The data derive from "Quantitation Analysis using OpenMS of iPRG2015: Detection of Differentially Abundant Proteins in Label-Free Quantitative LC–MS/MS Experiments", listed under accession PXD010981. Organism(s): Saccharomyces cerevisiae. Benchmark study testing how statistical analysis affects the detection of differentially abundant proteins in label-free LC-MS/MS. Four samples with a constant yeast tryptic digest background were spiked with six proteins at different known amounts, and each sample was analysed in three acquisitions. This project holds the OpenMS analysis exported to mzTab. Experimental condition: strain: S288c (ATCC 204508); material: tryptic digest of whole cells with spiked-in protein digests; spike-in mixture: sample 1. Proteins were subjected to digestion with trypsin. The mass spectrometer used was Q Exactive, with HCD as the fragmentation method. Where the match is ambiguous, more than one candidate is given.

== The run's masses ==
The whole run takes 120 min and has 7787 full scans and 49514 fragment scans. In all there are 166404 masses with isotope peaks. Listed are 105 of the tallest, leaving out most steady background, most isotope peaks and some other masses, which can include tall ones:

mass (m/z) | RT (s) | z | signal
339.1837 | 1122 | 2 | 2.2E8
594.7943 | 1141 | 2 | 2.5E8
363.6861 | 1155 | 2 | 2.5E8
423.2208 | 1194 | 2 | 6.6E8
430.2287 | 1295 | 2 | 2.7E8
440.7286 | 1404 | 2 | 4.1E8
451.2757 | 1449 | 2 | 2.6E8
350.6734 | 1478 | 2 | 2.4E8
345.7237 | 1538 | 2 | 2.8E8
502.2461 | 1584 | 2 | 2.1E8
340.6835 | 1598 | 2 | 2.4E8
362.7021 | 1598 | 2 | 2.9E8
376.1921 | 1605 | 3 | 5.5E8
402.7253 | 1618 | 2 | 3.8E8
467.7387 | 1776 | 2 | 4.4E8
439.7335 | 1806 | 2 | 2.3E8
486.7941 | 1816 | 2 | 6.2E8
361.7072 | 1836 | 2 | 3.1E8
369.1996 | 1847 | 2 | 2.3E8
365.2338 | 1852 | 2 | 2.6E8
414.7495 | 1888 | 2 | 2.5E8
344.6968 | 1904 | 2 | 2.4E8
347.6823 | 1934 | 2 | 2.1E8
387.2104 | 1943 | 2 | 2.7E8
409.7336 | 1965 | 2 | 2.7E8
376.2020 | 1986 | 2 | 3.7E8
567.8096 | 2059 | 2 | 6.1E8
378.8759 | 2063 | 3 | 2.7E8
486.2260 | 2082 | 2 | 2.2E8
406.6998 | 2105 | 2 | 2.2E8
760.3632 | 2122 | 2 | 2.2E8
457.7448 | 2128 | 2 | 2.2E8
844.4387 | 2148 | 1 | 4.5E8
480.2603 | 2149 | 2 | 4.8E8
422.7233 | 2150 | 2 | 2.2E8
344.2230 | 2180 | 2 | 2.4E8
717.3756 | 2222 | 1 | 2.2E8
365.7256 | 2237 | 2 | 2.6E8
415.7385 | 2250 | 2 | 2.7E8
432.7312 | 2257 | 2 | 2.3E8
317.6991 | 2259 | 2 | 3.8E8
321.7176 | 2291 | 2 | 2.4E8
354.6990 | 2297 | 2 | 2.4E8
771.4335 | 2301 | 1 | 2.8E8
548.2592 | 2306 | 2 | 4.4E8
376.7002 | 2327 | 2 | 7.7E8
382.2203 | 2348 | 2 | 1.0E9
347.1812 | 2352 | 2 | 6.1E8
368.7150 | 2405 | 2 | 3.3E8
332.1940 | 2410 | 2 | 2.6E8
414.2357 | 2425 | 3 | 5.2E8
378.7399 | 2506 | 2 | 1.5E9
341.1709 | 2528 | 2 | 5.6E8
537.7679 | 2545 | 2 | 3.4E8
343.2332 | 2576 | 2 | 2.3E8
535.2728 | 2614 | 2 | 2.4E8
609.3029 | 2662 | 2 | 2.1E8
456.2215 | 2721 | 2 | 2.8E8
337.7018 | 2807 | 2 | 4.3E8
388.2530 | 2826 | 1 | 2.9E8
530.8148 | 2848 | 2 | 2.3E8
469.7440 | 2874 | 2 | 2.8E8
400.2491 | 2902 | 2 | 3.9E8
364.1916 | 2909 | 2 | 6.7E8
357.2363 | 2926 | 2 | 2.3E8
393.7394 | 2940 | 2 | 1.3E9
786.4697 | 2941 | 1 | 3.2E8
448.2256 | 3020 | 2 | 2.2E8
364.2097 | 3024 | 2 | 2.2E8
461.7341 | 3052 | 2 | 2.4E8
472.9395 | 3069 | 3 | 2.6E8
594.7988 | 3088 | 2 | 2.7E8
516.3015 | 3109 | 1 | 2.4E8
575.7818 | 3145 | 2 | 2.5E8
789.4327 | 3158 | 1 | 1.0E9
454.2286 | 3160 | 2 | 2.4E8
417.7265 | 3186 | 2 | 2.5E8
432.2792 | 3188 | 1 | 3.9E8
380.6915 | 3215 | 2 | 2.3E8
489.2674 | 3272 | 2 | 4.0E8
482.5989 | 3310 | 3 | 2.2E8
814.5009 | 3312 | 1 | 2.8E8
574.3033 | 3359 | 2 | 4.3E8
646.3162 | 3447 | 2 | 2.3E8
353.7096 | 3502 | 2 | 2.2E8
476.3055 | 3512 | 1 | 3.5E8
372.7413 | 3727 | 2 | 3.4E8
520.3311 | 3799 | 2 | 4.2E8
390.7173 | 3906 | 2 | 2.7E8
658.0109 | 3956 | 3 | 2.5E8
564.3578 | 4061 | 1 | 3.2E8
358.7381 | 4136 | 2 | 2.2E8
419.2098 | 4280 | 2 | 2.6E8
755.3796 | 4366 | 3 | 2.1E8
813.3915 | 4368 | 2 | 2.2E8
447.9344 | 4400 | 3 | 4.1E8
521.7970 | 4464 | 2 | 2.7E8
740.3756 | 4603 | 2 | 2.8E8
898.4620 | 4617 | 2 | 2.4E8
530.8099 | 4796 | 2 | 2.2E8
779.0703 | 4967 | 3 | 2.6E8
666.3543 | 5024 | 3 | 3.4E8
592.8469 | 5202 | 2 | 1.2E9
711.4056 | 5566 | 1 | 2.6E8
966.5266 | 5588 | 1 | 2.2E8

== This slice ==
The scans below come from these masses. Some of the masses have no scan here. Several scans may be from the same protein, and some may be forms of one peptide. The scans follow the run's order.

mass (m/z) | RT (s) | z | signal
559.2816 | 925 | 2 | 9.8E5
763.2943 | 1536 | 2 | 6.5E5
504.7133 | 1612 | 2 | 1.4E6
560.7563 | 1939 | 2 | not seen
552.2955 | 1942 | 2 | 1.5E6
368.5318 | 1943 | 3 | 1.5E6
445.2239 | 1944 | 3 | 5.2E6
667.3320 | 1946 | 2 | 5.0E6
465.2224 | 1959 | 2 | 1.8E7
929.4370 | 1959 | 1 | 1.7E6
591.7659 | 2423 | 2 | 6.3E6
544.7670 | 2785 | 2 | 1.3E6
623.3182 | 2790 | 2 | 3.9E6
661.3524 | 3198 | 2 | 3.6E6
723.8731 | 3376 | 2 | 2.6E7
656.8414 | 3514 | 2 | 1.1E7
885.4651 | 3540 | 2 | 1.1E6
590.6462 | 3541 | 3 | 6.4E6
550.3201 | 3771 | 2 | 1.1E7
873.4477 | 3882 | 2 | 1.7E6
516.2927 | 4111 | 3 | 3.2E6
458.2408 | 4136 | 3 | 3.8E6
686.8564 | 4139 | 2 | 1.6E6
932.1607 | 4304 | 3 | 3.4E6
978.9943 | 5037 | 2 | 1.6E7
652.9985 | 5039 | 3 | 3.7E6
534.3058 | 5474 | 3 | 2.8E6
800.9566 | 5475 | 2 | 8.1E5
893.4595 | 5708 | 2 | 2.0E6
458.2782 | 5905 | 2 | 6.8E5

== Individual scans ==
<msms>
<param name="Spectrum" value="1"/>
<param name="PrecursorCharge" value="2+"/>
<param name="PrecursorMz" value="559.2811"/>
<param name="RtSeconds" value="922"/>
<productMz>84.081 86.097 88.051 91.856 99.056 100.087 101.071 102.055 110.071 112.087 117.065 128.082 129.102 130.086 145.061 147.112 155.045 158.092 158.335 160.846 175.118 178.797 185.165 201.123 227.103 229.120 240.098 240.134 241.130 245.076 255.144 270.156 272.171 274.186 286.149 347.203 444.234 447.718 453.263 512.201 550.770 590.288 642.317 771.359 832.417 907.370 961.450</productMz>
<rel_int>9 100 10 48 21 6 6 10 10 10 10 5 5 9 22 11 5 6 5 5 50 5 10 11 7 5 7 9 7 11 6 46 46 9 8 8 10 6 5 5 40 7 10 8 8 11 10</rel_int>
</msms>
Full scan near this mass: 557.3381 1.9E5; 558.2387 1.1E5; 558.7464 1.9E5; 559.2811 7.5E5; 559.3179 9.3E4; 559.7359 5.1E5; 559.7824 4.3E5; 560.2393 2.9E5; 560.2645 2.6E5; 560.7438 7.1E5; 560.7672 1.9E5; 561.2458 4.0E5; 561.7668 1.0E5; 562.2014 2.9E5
Top hit: REIENETAR
Reliability: firm, 99%
Source protein: Dynamin-related protein DNM1 (DNM1, P54861)
Assigned peaks: 86.097 (immonium L/I), 102.055 (immonium E), 112.087 (immonium R-NH3), 158.092 (y1-NH3), 175.118 (y1), 286.149 (b2), 347.203 (y3), 550.770 (parent-NH3 2+), 590.288 (y5), 642.317 (b5), 771.359 (b6), 832.417 (y7), 961.450 (y8)

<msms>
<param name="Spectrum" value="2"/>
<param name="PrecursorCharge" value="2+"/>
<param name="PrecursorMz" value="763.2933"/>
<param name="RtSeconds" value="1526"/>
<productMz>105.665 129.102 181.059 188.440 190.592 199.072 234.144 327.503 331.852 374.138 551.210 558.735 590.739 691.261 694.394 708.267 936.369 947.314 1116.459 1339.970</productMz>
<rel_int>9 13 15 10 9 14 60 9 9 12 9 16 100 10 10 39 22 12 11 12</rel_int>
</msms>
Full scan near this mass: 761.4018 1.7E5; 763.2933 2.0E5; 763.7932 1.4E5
Top hit: ESEPM(ox)EVDEDDSK
Reliability: good, 90%
Source protein: Heat shock protein STI1 (STI1, P15705)
Assigned peaks: 129.102 (y1-H2O), 199.072 (b2-H2O), 234.144 (y2), 374.138 (int. EPM(ox)), 558.735 (y10-CH4SO 2+), 590.739 (y10 2+), 708.267 (y6), 936.369 (y8)

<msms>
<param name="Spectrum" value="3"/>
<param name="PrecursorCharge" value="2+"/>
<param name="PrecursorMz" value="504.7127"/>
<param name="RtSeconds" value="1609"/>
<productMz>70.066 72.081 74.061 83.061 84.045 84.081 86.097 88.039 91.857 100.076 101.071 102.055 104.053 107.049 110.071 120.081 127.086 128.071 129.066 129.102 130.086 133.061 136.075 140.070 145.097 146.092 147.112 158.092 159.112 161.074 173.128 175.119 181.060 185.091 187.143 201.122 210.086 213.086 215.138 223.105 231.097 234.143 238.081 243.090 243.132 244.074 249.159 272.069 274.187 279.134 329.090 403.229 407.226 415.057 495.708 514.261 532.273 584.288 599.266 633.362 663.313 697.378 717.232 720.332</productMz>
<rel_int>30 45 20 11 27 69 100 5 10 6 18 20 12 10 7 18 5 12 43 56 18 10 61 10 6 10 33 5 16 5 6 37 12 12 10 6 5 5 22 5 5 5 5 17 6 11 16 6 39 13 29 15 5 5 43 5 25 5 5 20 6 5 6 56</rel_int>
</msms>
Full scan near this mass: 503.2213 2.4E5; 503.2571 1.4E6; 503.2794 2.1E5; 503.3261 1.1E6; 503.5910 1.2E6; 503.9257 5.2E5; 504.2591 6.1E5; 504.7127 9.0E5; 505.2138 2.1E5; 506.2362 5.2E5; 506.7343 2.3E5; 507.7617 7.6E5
Top hit: QC(cam)GMEEVR
Reliability: firm, 99%
Source protein: Transposon Ty1-ML2 Gag-Pol polyprotein (TY1B-ML2, Q03434) (or a close relative)
Assigned peaks: 72.081 (immonium V), 84.045 (immonium E-H2O), 101.071 (a1), 102.055 (immonium E), 104.053 (immonium M), 158.092 (y1-NH3), 175.119 (y1), 272.069 (b2-NH3), 274.187 (y2), 329.090 (b3-NH3), 403.229 (y3), 495.708 (parent-H2O 2+), 514.261 (y4-H2O), 532.273 (y4), 663.313 (y5), 717.232 (b6-H2O), 720.332 (y6)

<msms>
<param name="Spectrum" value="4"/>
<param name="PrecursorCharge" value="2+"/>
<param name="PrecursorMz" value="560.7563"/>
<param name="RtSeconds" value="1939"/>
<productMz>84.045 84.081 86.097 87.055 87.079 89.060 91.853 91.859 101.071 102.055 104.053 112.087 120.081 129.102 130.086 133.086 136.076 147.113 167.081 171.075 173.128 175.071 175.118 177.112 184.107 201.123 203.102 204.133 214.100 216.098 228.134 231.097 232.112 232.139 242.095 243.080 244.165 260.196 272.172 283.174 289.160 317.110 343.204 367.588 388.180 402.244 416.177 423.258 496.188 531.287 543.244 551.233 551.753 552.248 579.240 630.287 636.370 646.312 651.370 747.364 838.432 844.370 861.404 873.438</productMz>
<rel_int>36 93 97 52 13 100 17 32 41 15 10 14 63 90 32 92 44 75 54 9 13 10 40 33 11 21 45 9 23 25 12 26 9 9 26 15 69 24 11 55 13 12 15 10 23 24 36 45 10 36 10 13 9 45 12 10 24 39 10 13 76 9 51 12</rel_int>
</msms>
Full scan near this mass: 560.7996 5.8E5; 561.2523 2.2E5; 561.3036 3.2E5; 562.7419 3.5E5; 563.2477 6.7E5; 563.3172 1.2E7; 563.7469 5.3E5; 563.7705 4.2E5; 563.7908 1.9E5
Top hit: QMNTDELNR
Reliability: firm, 99%
Source protein: Uncharacterized protein YER034W (YER034W, P40022)
Assigned peaks: 84.045 (immonium E-H2O), 86.097 (immonium L/I), 87.055 (immonium N), 101.071 (a1), 102.055 (immonium E), 104.053 (immonium M), 112.087 (immonium R-NH3), 175.118 (y1), 232.112 (a2), 242.095 (b2-H2O), 243.080 (b2-NH3), 289.160 (y2), 402.244 (y3), 531.287 (y4), 551.753 (parent-H2O 2+), 646.312 (y5), 747.364 (y6), 844.370 (y7-NH3), 861.404 (y7)

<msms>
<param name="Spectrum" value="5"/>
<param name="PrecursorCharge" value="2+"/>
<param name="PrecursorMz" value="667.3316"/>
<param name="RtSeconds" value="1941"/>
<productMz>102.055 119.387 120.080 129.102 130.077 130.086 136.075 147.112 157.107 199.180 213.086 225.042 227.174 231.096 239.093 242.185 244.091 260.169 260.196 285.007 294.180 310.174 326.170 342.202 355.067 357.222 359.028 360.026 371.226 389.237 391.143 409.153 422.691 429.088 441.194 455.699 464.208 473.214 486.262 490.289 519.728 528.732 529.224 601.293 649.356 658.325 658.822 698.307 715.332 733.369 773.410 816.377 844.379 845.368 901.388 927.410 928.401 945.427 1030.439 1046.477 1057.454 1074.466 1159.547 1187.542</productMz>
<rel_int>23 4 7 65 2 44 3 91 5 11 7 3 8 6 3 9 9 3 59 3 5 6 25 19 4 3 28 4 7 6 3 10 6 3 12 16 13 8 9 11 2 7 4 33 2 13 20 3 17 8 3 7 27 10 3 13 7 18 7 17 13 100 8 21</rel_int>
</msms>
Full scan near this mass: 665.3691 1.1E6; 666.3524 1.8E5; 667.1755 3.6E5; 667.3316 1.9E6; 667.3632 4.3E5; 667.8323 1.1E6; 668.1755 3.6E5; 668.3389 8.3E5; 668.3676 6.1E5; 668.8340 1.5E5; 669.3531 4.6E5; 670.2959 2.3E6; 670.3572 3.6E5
Top hit: RSLEDNETEIK
Reliability: firm, 99%
Source protein: Transposon Ty1-ML2 Gag-Pol polyprotein (TY1B-ML2, Q03434) (or a close relative)
Assigned peaks: 102.055 (immonium E), 129.102 (y1-H2O), 130.086 (y1-NH3), 147.112 (y1), 213.086 (int. ET-H2O), 231.096 (int. ET), 242.185 (y2-H2O), 244.091 (int. NE), 260.196 (y2), 357.222 (b3), 371.226 (y3-H2O), 389.237 (y3), 422.691 (b7 2+), 464.208 (b8-H2O 2+), 473.214 (b8 2+), 486.262 (b4), 490.289 (y4), 528.732 (b9-H2O 2+), 529.224 (b9-NH3 2+), 601.293 (b5), 658.325 (parent-H2O 2+), 658.822 (parent-NH3 2+), 698.307 (b6-NH3), 715.332 (b6), 733.369 (y6), 816.377 (a7), 844.379 (b7), 927.410 (b8-H2O), 928.401 (b8-NH3), 945.427 (b8), 1046.477 (a9), 1074.466 (b9), 1159.547 (y10-H2O), 1187.542 (b10)

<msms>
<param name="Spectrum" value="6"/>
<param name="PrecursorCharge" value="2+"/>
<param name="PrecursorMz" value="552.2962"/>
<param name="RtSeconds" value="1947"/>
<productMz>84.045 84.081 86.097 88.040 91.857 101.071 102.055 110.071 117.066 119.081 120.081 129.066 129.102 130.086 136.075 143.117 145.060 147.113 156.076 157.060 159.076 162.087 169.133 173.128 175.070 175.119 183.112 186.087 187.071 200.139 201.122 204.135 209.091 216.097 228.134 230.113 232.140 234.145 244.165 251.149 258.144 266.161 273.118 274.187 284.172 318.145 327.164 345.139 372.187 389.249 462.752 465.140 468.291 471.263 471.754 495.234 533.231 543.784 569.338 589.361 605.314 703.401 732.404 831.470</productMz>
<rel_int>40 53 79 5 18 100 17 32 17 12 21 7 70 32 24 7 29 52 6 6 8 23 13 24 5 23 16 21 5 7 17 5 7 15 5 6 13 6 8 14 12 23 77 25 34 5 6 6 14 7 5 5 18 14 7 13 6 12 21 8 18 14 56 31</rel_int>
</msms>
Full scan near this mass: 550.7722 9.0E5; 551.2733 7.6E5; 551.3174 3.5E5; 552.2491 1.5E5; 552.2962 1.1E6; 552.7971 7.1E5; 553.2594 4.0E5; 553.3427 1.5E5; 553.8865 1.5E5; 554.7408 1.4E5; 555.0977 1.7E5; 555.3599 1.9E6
Top hit: SGQVYTALHK
Reliability: firm, 99%
Source protein: 2-oxoglutarate dehydrogenase, mitochondrial (KGD1, P20967)
Assigned peaks: 84.045 (immonium Q-NH3), 84.081 (immonium K-NH3), 86.097 (immonium L/I), 101.071 (immonium Q), 110.071 (immonium H), 117.066 (a2), 129.102 (y1-H2O), 130.086 (y1-NH3), 136.075 (immonium Y), 145.060 (b2), 147.113 (y1), 186.087 (int. GQ), 200.139 (int. QV-CO), 228.134 (int. QV), 251.149 (int. LH), 266.161 (y2-H2O), 273.118 (b3), 284.172 (y2), 372.187 (b4), 468.291 (y4), 471.263 (y8-H2O 2+), 471.754 (y8-NH3 2+), 543.784 (parent-NH3 2+), 569.338 (y5), 732.404 (y6), 831.470 (y7)

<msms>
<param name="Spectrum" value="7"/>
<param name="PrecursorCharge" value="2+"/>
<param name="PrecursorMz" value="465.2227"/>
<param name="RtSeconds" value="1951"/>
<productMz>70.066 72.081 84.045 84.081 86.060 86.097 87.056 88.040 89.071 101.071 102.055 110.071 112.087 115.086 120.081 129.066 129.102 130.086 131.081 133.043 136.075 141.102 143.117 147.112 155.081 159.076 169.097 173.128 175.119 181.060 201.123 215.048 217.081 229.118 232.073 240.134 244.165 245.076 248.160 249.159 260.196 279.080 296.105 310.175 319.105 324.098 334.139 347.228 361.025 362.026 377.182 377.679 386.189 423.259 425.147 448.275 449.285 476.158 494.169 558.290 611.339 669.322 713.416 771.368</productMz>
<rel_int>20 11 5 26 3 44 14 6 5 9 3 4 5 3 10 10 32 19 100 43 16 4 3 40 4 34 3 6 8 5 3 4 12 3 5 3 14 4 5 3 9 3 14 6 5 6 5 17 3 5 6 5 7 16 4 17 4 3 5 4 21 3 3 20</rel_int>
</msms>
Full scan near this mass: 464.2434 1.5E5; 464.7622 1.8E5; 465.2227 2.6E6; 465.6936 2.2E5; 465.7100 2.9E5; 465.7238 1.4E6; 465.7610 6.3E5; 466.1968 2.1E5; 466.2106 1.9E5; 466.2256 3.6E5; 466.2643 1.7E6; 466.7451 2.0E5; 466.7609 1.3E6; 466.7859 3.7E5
Top hit: SAC(cam)YTSLK
Reliability: firm, 99%
Source protein: Heat shock protein STI1 (STI1, P15705)
Assigned peaks: 84.081 (immonium K-NH3), 86.097 (immonium L/I), 129.102 (y1-H2O), 130.086 (y1-NH3), 131.081 (a2), 133.043 (immonium C(cam)), 136.075 (immonium Y), 147.112 (y1), 159.076 (b2), 173.128 (int. SL-CO), 201.123 (int. SL), 232.073 (int. AC(cam)), 260.196 (y2), 296.105 (int. C(cam)Y-CO), 319.105 (b3), 324.098 (int. C(cam)Y), 347.228 (y3), 377.182 (y6-H2O 2+), 386.189 (y6 2+), 425.147 (int. C(cam)YT), 448.275 (y4), 611.339 (y5), 771.368 (y6)

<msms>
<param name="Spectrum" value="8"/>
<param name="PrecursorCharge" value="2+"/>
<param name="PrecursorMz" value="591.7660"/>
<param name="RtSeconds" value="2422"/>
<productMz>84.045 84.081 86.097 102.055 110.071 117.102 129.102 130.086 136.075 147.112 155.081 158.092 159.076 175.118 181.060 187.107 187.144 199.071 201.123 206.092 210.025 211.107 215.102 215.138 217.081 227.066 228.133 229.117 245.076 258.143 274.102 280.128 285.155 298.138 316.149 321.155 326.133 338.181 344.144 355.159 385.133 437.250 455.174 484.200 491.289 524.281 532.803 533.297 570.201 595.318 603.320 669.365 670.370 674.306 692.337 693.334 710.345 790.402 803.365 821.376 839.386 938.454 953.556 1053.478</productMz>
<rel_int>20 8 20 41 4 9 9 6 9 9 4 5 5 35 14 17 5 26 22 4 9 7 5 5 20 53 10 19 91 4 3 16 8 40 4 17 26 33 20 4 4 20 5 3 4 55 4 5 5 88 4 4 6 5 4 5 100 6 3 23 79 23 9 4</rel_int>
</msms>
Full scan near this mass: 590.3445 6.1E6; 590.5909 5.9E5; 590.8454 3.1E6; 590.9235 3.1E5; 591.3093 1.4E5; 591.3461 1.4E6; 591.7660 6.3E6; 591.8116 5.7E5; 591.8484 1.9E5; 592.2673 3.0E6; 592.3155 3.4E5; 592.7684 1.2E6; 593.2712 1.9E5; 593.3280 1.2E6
Top hit: EDVEDASVYR
Reliability: firm, 99%
Source protein: Prolyl 3,4-dihydroxylase TPA1 (TPA1, P40032)
Assigned peaks: 84.045 (immonium E-H2O), 102.055 (a1), 136.075 (immonium Y), 158.092 (y1-NH3), 159.076 (int. AS), 175.118 (y1), 187.107 (int. SV), 201.123 (int. VE-CO), 211.107 (int. VE-H2O), 215.102 (int. DV), 217.081 (a2), 227.066 (b2-H2O), 229.117 (int. VE), 245.076 (b2), 258.143 (int. ASV), 274.102 (int. DAS), 316.149 (a3), 321.155 (y2-NH3), 326.133 (b3-H2O), 338.181 (y2), 344.144 (b3), 437.250 (y3), 455.174 (b4-H2O), 524.281 (y4), 570.201 (b5-H2O), 595.318 (y5), 692.337 (y6-H2O), 710.345 (y6), 821.376 (y7-H2O), 839.386 (y7), 938.454 (y8), 1053.478 (y9)

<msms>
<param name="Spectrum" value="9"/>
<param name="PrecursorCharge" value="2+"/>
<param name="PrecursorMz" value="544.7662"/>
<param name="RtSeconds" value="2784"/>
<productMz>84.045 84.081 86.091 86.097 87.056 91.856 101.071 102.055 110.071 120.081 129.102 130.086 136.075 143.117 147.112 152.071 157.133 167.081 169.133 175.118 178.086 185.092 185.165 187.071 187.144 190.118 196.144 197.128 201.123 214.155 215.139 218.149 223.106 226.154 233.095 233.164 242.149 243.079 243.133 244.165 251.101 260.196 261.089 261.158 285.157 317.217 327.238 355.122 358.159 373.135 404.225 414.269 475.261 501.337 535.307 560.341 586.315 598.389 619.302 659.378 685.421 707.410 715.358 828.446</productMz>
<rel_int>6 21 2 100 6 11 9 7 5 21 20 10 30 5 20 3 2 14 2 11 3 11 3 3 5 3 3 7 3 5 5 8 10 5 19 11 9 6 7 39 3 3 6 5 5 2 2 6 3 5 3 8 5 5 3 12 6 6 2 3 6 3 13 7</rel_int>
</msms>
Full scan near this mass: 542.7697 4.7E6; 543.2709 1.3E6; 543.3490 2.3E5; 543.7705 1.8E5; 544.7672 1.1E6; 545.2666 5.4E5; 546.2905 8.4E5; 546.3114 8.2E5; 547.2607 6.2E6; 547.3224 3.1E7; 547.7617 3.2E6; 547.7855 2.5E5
Top hit: EMIEDQVPK
Reliability: firm, 99%
Source protein: Dynamin-related protein DNM1 (DNM1, P54861)
Assigned peaks: 84.045 (immonium E-H2O), 84.081 (immonium K-NH3), 86.097 (immonium L/I), 101.071 (immonium Q), 102.055 (a1), 129.102 (y1-H2O), 130.086 (y1-NH3), 147.112 (y1), 226.154 (y2-H2O), 233.095 (a2), 243.079 (b2-H2O), 244.165 (y2), 261.089 (b2), 355.122 (int. EDQ-H2O), 358.159 (int. IED), 373.135 (int. EDQ), 586.315 (y5), 715.358 (y6), 828.446 (y7)

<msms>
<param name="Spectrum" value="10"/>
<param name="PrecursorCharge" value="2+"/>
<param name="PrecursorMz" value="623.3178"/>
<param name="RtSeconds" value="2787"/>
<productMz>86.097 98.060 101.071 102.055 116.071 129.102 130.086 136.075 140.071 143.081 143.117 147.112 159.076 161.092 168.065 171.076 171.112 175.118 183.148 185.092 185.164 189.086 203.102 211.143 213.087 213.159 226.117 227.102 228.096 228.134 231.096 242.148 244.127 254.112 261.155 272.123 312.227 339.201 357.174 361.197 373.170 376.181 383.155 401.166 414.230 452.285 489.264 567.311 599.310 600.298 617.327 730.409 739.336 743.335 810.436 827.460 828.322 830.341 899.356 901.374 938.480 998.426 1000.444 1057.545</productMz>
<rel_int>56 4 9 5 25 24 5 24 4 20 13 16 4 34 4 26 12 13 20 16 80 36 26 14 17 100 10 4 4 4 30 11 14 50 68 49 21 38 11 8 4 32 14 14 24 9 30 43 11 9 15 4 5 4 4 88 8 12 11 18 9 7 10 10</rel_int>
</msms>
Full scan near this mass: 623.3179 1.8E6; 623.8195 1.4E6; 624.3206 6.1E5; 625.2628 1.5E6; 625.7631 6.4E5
Top hit: STTEPIQLN(deam)NK
Reliability: firm, 98%
Source protein: Transposon Ty1-ML2 Gag-Pol polyprotein (TY1B-ML2, Q03434) (or a close relative)
Assigned peaks: 86.097 (immonium L/I), 101.071 (immonium Q), 102.055 (immonium E), 129.102 (y1-H2O), 130.086 (y1-NH3), 147.112 (y1), 161.092 (a2), 171.076 (b2-H2O), 183.148 (int. PI-CO), 185.092 (int. TT-H2O), 189.086 (b2), 203.102 (int. TT), 211.143 (int. PI), 213.087 (int. TE-H2O), 227.102 (int. EP), 231.096 (int. TE), 242.148 (int. IQ), 244.127 (y2-NH3), 261.155 (y2), 272.123 (b3-H2O), 339.201 (int. PIQ), 357.174 (int. QLN(deam)), 376.181 (y3), 401.166 (b4-H2O), 414.230 (y7 2+), 452.285 (int. PIQL), 489.264 (y4), 567.311 (int. PIQLN(deam)), 600.298 (y5-NH3), 617.327 (y5), 730.409 (y6), 810.436 (y7-NH3), 827.460 (y7), 938.480 (y8-H2O), 1057.545 (y9)

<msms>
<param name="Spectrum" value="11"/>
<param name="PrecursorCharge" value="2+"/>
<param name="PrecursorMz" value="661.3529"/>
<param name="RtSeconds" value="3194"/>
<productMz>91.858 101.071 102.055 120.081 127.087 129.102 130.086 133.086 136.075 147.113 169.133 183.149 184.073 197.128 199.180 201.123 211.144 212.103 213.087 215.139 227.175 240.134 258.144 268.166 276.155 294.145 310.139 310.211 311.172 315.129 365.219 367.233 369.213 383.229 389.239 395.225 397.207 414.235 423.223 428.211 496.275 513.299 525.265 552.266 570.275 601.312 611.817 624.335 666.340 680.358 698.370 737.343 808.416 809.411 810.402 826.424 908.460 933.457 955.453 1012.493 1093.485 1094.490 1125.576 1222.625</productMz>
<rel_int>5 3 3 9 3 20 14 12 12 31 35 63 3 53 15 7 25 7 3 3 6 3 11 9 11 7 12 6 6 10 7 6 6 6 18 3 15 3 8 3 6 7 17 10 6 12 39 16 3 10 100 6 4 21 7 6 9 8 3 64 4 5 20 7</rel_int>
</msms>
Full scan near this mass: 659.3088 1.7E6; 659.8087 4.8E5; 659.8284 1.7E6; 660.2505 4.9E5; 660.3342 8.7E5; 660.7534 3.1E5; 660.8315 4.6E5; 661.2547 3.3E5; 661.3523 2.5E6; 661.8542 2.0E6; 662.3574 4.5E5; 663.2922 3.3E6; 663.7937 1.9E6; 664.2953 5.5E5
Top hit: VPIGEQPPDIEK
Reliability: firm, 99%
Source protein: Dynamin-related protein DNM1 (DNM1, P54861)
Assigned peaks: 101.071 (immonium Q), 102.055 (immonium E), 129.102 (y1-H2O), 130.086 (y1-NH3), 147.113 (y1), 169.133 (a2), 183.149 (int. PI-CO), 197.128 (b2), 211.144 (int. PI), 213.087 (int. PD), 258.144 (y2-H2O), 268.166 (int. PIG), 276.155 (y2), 310.139 (int. PPD), 310.211 (b3), 315.129 (int. GEQ), 367.233 (b4), 389.239 (y3), 397.207 (int. PIGE), 423.223 (int. PPDI), 428.211 (int. IGEQ), 496.275 (b5), 525.265 (int. PIGEQ), 552.266 (int. PPDIE), 601.312 (y5), 611.817 (y11 2+), 624.335 (b6), 680.358 (y6-H2O), 698.370 (y6), 808.416 (y7-H2O), 826.424 (y7), 933.457 (b9), 1012.493 (y9), 1125.576 (y10), 1222.625 (y11)

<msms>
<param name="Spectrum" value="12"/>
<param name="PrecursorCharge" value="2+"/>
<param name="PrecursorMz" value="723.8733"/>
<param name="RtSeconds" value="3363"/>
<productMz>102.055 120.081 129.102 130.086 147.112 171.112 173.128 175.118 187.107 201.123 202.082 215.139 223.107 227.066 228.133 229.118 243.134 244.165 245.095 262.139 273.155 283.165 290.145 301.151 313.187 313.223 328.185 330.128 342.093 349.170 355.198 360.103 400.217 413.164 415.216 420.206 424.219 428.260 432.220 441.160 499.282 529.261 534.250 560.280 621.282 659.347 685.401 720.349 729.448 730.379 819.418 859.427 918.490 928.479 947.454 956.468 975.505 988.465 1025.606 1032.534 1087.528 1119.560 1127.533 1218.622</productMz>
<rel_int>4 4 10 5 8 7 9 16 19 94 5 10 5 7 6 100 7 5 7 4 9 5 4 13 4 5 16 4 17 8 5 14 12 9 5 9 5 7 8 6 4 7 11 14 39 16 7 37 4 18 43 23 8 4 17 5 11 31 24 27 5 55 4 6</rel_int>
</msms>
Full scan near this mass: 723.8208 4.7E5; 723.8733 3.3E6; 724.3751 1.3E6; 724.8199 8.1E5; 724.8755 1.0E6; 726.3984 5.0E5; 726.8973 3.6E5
Top hit: DLVSGGVVVSNASDK
Reliability: firm, 99%
Source protein: V-type proton ATPase subunit E (VMA4, P22203)
Assigned peaks: 129.102 (y1-H2O), 130.086 (y1-NH3), 147.112 (y1), 187.107 (int. VS), 201.123 (a2), 202.082 (int. SN), 229.118 (b2), 262.139 (y2), 301.151 (int. VSN), 313.187 (int. GGVV), 328.185 (b3), 349.170 (y3), 400.217 (int. VVSN), 415.216 (b4), 420.206 (y4), 529.261 (b6), 534.250 (y5), 560.280 (y12 2+), 621.282 (y6), 720.349 (y7), 819.418 (y8), 918.490 (y9), 975.505 (y10), 1032.534 (y11), 1119.560 (y12), 1218.622 (y13)

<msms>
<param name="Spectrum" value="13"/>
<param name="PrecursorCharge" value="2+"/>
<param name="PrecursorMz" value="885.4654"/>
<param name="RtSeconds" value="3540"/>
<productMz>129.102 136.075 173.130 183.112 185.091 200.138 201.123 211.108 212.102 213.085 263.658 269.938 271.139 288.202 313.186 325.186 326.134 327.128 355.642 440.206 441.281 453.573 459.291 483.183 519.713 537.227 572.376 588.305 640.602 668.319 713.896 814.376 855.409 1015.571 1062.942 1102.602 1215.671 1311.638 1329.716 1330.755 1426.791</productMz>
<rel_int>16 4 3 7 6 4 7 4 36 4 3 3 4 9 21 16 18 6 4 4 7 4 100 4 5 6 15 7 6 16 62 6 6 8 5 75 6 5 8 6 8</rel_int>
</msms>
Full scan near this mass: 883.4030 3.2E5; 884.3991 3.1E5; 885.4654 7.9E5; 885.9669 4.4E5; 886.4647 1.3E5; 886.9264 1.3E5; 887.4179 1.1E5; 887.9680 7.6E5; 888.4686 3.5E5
Top hit: EVDPNISESNILPSKK
Reliability: good, 90%
Source protein: Transposon Ty1-ML2 Gag-Pol polyprotein (TY1B-ML2, Q03434) (or a close relative)
Assigned peaks: 129.102 (y1-H2O), 185.091 (int. PS), 201.123 (a2), 211.108 (b2-H2O), 212.102 (int. PN), 213.085 (int. DP), 313.186 (int. PSK), 325.186 (int. PNI), 326.134 (b3-H2O), 327.128 (int. DPN), 441.281 (y4-H2O), 459.291 (y4), 537.227 (b5-H2O), 572.376 (y5), 668.319 (b6), 713.896 (y13 2+), 1015.571 (y9), 1102.602 (y10), 1215.671 (y11), 1311.638 (b12), 1329.716 (y12), 1426.791 (y13)

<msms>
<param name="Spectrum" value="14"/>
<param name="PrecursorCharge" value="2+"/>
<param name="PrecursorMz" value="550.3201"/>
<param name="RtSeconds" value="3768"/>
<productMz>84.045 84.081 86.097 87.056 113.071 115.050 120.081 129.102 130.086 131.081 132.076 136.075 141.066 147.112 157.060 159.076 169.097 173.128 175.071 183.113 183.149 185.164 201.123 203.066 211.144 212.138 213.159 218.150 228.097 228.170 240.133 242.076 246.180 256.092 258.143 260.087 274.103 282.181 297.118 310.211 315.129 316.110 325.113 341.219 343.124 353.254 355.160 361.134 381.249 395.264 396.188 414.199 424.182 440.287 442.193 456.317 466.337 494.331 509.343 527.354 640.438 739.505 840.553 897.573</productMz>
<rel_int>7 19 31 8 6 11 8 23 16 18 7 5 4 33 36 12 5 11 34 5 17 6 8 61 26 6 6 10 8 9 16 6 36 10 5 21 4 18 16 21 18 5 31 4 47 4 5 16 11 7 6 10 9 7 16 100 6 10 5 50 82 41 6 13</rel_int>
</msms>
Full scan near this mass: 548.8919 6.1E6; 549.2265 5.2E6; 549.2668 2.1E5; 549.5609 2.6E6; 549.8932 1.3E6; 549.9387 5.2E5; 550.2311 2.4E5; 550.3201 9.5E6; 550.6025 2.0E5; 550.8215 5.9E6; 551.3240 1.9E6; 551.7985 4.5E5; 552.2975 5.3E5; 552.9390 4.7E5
Top hit: SDGTVLAPIVK
Reliability: firm, 99%
Source protein: Transposon Ty1-ML2 Gag-Pol polyprotein (TY1B-ML2, Q03434) (or a close relative)
Assigned peaks: 84.081 (immonium K-NH3), 86.097 (immonium L/I), 129.102 (y1-H2O), 130.086 (y1-NH3), 131.081 (int. GT-CO), 141.066 (int. GT-H2O), 147.112 (y1), 159.076 (int. GT), 169.097 (int. AP), 173.128 (int. TV-CO), 175.071 (a2), 183.113 (int. TV-H2O), 183.149 (int. PI-CO), 185.164 (int. VL-CO), 201.123 (int. TV), 203.066 (b2), 211.144 (int. PI), 213.159 (int. VL), 228.170 (y2-H2O), 240.133 (int. GTV-H2O), 242.076 (b3-H2O), 246.180 (y2), 256.092 (int. DGT-H2O), 258.143 (int. GTV), 260.087 (b3), 274.103 (int. DGT), 282.181 (int. LAP), 310.211 (int. PIV), 343.124 (b4-H2O), 361.134 (b4), 381.249 (int. VLAP), 395.264 (int. LAPI), 440.287 (y9-H2O 2+), 442.193 (b5-H2O), 456.317 (y4), 527.354 (y5), 640.438 (y6), 739.505 (y7), 840.553 (y8), 897.573 (y9)

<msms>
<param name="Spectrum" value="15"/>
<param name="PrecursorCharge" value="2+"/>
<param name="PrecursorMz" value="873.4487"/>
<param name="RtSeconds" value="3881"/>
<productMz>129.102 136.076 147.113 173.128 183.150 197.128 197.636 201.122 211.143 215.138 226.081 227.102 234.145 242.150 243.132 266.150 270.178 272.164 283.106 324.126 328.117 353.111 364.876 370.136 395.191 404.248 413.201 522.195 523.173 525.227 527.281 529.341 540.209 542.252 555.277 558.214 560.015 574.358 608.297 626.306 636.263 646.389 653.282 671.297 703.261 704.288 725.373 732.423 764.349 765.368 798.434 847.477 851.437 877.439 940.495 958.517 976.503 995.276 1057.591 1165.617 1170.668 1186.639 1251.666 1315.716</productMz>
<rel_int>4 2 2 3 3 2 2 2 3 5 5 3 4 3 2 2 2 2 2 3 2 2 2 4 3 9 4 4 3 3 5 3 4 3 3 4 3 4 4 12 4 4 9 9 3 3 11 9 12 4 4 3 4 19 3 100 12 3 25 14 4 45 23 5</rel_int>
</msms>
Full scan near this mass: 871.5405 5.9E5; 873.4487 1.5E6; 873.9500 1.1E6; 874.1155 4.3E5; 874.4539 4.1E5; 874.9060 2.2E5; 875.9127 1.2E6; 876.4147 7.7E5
Top hit: ENGSSTLVPESAGLAVSK
Reliability: good, 90%
Source protein: Signal transduction protein MDG1 (MDG1, P53885)
Assigned peaks: 129.102 (y1-H2O), 147.113 (y1), 226.081 (b2-H2O), 234.145 (y2), 242.150 (int. AGL), 283.106 (b3-H2O), 370.136 (b4-H2O), 404.248 (y4), 413.201 (int. VPES), 555.277 (int. PESAGL), 558.214 (b6-H2O), 574.358 (y6), 671.297 (b7-H2O), 732.423 (y8), 958.517 (y10), 1057.591 (y11), 1170.668 (y12)

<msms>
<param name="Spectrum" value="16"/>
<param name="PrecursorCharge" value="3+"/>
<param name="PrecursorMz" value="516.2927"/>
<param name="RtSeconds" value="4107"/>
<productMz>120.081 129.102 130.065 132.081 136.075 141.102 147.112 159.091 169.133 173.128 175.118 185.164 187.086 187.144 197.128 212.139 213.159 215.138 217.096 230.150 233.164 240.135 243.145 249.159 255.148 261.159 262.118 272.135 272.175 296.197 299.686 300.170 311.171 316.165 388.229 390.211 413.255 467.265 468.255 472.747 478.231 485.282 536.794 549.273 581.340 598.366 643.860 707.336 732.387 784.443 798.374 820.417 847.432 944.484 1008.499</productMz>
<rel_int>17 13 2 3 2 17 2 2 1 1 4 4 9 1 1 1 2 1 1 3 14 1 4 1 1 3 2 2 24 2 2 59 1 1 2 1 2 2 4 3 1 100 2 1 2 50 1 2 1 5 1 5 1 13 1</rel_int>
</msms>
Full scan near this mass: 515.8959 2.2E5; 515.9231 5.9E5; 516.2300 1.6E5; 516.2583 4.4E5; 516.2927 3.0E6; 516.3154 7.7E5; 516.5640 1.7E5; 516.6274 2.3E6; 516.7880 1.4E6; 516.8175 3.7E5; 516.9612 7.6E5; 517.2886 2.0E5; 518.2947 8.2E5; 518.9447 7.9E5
Top hit: FILTKPGLQAMAEK
Reliability: firm, 99%
Source protein: Casein kinase II subunit beta (CKB1, P43639)
Assigned peaks: 120.081 (immonium F), 129.102 (y1-H2O), 147.112 (y1), 233.164 (a2), 261.159 (b2), 472.747 (y9 2+), 478.231 (y4), 536.794 (y10 2+), 549.273 (y5), 643.860 (y12 2+), 847.432 (y8), 944.484 (y9)

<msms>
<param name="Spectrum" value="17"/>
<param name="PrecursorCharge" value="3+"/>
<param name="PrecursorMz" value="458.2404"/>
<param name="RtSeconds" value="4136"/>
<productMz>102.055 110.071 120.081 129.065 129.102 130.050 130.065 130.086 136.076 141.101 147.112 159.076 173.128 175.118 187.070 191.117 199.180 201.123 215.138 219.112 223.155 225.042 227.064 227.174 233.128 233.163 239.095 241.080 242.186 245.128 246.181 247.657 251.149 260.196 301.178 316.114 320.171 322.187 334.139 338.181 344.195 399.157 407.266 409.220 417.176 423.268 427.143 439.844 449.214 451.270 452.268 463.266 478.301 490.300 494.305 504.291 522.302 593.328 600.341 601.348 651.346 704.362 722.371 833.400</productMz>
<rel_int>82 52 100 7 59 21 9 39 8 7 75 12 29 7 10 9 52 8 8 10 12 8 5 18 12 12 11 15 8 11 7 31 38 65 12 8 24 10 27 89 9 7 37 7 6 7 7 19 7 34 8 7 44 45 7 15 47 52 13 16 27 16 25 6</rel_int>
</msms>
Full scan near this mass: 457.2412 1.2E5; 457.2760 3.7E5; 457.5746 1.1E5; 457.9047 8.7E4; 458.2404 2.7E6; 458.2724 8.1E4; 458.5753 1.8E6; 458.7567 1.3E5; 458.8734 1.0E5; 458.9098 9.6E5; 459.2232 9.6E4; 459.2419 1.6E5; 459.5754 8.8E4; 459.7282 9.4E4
Top hit: SLHLAEEDAFLK
Reliability: firm, 99%
Source protein: 2-oxoglutarate dehydrogenase, mitochondrial (KGD1, P20967)
Assigned peaks: 102.055 (immonium E), 110.071 (immonium H), 120.081 (immonium F), 129.102 (y1-H2O), 130.086 (y1-NH3), 147.112 (y1), 159.076 (int. DA-CO), 173.128 (a2), 187.070 (int. DA), 191.117 (int. AF-CO), 201.123 (b2), 219.112 (int. AF), 223.155 (int. LH-CO), 242.186 (y2-H2O), 251.149 (int. LH), 260.196 (y2), 316.114 (int. EDA), 320.171 (b3-H2O), 322.187 (int. HLA), 334.139 (int. DAF), 338.181 (b3), 407.266 (y3), 423.268 (a4), 451.270 (b4), 478.301 (y4), 494.305 (a5), 504.291 (b5-H2O), 522.302 (b5), 593.328 (y5), 651.346 (b6), 704.362 (y6-H2O), 722.371 (y6), 833.400 (y7-H2O)

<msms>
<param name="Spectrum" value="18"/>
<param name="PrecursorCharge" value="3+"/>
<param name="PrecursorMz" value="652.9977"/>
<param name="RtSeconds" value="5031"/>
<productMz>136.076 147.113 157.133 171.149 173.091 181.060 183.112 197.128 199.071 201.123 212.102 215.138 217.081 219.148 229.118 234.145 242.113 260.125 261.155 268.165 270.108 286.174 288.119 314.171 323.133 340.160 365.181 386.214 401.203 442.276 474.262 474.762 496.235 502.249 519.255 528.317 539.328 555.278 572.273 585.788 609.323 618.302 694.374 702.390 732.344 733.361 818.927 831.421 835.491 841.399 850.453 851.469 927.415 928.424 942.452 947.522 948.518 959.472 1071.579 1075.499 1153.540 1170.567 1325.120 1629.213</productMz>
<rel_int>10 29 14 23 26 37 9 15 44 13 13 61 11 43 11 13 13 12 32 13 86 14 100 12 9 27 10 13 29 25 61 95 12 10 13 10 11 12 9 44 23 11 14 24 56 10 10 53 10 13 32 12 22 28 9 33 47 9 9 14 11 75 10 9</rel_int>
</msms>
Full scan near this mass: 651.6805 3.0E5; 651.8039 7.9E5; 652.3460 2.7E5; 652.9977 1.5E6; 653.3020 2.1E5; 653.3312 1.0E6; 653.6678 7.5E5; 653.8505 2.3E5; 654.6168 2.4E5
Top hit: (ac)-SSAITALTPNQVNDELNK
Reliability: firm, 99%
Source protein: V-type proton ATPase subunit E (VMA4, P22203)
Assigned peaks: 147.113 (y1), 199.071 (b2-H2O), 217.081 (b2), 260.125 (a3), 261.155 (y2), 268.165 (int. AIT-H2O), 270.108 (b3-H2O), 286.174 (int. AIT), 288.119 (b3), 340.160 (int. PNQ), 401.203 (b4), 502.249 (b5), 555.278 (b6-H2O), 585.788 (y10 2+), 618.302 (y5), 732.344 (y6), 831.421 (y7), 942.452 (y8-NH3), 959.472 (y8), 1153.540 (y10-NH3), 1170.567 (y10)

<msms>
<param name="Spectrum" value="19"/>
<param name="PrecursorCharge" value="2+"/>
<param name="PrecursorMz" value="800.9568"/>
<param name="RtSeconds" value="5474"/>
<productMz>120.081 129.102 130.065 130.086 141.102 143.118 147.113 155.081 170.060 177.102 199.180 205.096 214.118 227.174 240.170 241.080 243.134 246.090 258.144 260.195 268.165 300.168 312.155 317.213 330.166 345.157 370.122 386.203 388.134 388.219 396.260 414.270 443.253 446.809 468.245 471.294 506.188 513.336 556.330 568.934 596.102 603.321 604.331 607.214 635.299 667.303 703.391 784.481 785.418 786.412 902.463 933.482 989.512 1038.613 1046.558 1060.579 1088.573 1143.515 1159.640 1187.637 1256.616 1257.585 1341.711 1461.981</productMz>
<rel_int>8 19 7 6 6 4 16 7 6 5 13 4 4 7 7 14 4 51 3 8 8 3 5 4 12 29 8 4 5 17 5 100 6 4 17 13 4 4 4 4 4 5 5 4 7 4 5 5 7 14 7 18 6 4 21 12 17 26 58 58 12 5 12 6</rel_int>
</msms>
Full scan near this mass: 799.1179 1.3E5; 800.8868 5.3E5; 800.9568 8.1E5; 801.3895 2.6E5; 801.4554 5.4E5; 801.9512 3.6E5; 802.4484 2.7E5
Top hit: RFGLEGLESVVPGIK
Reliability: firm, 99%
Source protein: 2-oxoglutarate dehydrogenase, mitochondrial (KGD1, P20967)
Assigned peaks: 120.081 (immonium F), 129.102 (y1-H2O), 130.086 (y1-NH3), 147.113 (y1), 260.195 (y2), 268.165 (int. PGI), 312.155 (int. LES-H2O), 317.213 (y3), 330.166 (int. LES), 396.260 (y4-H2O), 414.270 (y4), 471.294 (y9 2+), 513.336 (y5), 603.321 (b5), 902.463 (b8), 989.512 (b9), 1060.579 (a10), 1088.573 (b10), 1159.640 (a11), 1187.637 (b11), 1341.711 (b13)

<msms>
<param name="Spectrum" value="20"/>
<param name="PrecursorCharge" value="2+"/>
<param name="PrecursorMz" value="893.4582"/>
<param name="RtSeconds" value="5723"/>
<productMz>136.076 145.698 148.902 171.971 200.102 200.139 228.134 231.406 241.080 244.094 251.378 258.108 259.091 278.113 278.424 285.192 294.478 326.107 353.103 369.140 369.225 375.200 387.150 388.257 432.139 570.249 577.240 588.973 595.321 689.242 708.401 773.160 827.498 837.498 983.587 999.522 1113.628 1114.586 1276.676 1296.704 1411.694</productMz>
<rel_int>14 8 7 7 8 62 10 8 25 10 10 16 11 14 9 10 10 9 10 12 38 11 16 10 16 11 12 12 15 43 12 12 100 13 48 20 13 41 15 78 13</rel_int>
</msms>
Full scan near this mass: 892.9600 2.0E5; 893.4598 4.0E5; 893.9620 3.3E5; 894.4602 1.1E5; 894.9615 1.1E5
Top hit: NLFDPSLYQIPEPPR
Reliability: firm, 99%
Source protein: Uncharacterized transporter SLY41 (SLY41, P22215)
Assigned peaks: 136.076 (immonium Y), 200.139 (a2), 228.134 (b2), 369.225 (y3), 375.200 (b3), 570.249 (b5-NH3), 595.321 (y5), 708.401 (y6), 999.522 (y8), 1296.704 (y11), 1411.694 (y12)

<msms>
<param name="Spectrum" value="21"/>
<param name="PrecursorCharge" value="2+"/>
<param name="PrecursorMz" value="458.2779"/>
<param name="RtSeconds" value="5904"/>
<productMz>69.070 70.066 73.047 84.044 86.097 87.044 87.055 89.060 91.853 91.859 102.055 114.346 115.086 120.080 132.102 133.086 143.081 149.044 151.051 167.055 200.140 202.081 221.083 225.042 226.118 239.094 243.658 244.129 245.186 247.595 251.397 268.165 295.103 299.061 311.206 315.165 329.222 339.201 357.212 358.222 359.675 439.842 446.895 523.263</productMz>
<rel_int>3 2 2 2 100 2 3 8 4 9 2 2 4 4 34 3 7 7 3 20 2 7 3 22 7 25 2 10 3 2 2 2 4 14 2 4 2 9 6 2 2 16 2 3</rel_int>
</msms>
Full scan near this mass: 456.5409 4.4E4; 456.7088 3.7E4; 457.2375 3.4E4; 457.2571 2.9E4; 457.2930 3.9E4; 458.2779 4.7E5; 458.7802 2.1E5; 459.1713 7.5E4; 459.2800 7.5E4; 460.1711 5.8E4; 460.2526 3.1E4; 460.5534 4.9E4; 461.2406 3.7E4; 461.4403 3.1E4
Top hit: AATLISNIL
Reliability: firm, 99%
Source protein: Dynamin-related protein DNM1 (DNM1, P54861)
Assigned peaks: 86.097 (immonium L/I), 87.055 (immonium N), 115.086 (a2), 132.102 (y1), 143.081 (b2), 202.081 (int. SN), 226.118 (b3-H2O), 244.129 (b3), 245.186 (y2), 315.165 (int. ISN), 339.201 (b4-H2O), 357.212 (b4)

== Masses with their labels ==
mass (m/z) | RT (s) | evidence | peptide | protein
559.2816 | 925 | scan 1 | REIENETAR | DNM1
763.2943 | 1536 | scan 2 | ESEPM(ox)EVDEDDSK | STI1
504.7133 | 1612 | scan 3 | QC(cam)GMEEVR | TY1B-ML2 (or a close relative)
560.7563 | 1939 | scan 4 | QMNTDELNR | YER034W
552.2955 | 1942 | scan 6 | SGQVYTALHK | KGD1
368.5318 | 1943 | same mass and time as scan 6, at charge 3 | SGQVYTALHK | KGD1
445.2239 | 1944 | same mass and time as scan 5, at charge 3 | RSLEDNETEIK | TY1B-ML2 (or a close relative)
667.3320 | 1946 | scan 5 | RSLEDNETEIK | TY1B-ML2 (or a close relative)
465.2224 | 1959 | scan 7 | SAC(cam)YTSLK | STI1
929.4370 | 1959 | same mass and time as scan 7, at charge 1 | SAC(cam)YTSLK | STI1
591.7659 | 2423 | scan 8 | EDVEDASVYR | TPA1
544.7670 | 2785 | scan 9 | EMIEDQVPK | DNM1
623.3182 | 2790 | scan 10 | STTEPIQLN(deam)NK | TY1B-ML2 (or a close relative)
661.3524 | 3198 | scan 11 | VPIGEQPPDIEK | DNM1
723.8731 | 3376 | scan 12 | DLVSGGVVVSNASDK | VMA4
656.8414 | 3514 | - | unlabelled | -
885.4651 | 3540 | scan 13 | EVDPNISESNILPSKK | TY1B-ML2 (or a close relative)
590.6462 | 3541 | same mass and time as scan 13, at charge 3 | EVDPNISESNILPSKK | TY1B-ML2 (or a close relative)
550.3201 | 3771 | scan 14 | SDGTVLAPIVK | TY1B-ML2 (or a close relative)
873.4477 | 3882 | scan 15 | ENGSSTLVPESAGLAVSK | MDG1
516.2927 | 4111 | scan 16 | FILTKPGLQAMAEK | CKB1
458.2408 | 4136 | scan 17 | SLHLAEEDAFLK | KGD1
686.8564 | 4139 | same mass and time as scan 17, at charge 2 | SLHLAEEDAFLK | KGD1
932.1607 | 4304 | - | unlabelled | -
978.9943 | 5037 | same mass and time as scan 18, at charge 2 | (ac)-SSAITALTPNQVNDELNK | VMA4
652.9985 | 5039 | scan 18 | (ac)-SSAITALTPNQVNDELNK | VMA4
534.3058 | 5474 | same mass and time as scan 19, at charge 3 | RFGLEGLESVVPGIK | KGD1
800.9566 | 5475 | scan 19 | RFGLEGLESVVPGIK | KGD1
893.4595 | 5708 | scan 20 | NLFDPSLYQIPEPPR | SLY41
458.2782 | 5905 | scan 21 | AATLISNIL | DNM1

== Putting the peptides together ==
- Scans 1, 9, 11 and 21: 4 peptides of Dynamin-related protein DNM1 (DNM1, P54861). These scans cover residues 138-146, 182-193, 686-694 and 749-757 of its 757 residues.
- Scans 2 and 7: 2 peptides of Heat shock protein STI1 (STI1, P15705). These scans cover residues 47-54 and 247-259 of its 589 residues.
- Scans 3, 5, 10, 13 and 14: 5 peptides of Transposon Ty1-ML2 Gag-Pol polyprotein (TY1B-ML2, Q03434). These scans cover residues 420-430, 549-559, 987-1002, 1180-1190 and 1402-1409 of its 1755 residues. Each could also come from a close relative.
- Scans 6, 17 and 19: 3 peptides of 2-oxoglutarate dehydrogenase, mitochondrial (KGD1, P20967). These scans cover residues 271-285, 897-906 and 997-1008 of its 1014 residues.
- Scans 12 and 18: 2 peptides of V-type proton ATPase subunit E (VMA4, P22203). These scans cover residues 2-19 and 182-196 of its 233 residues.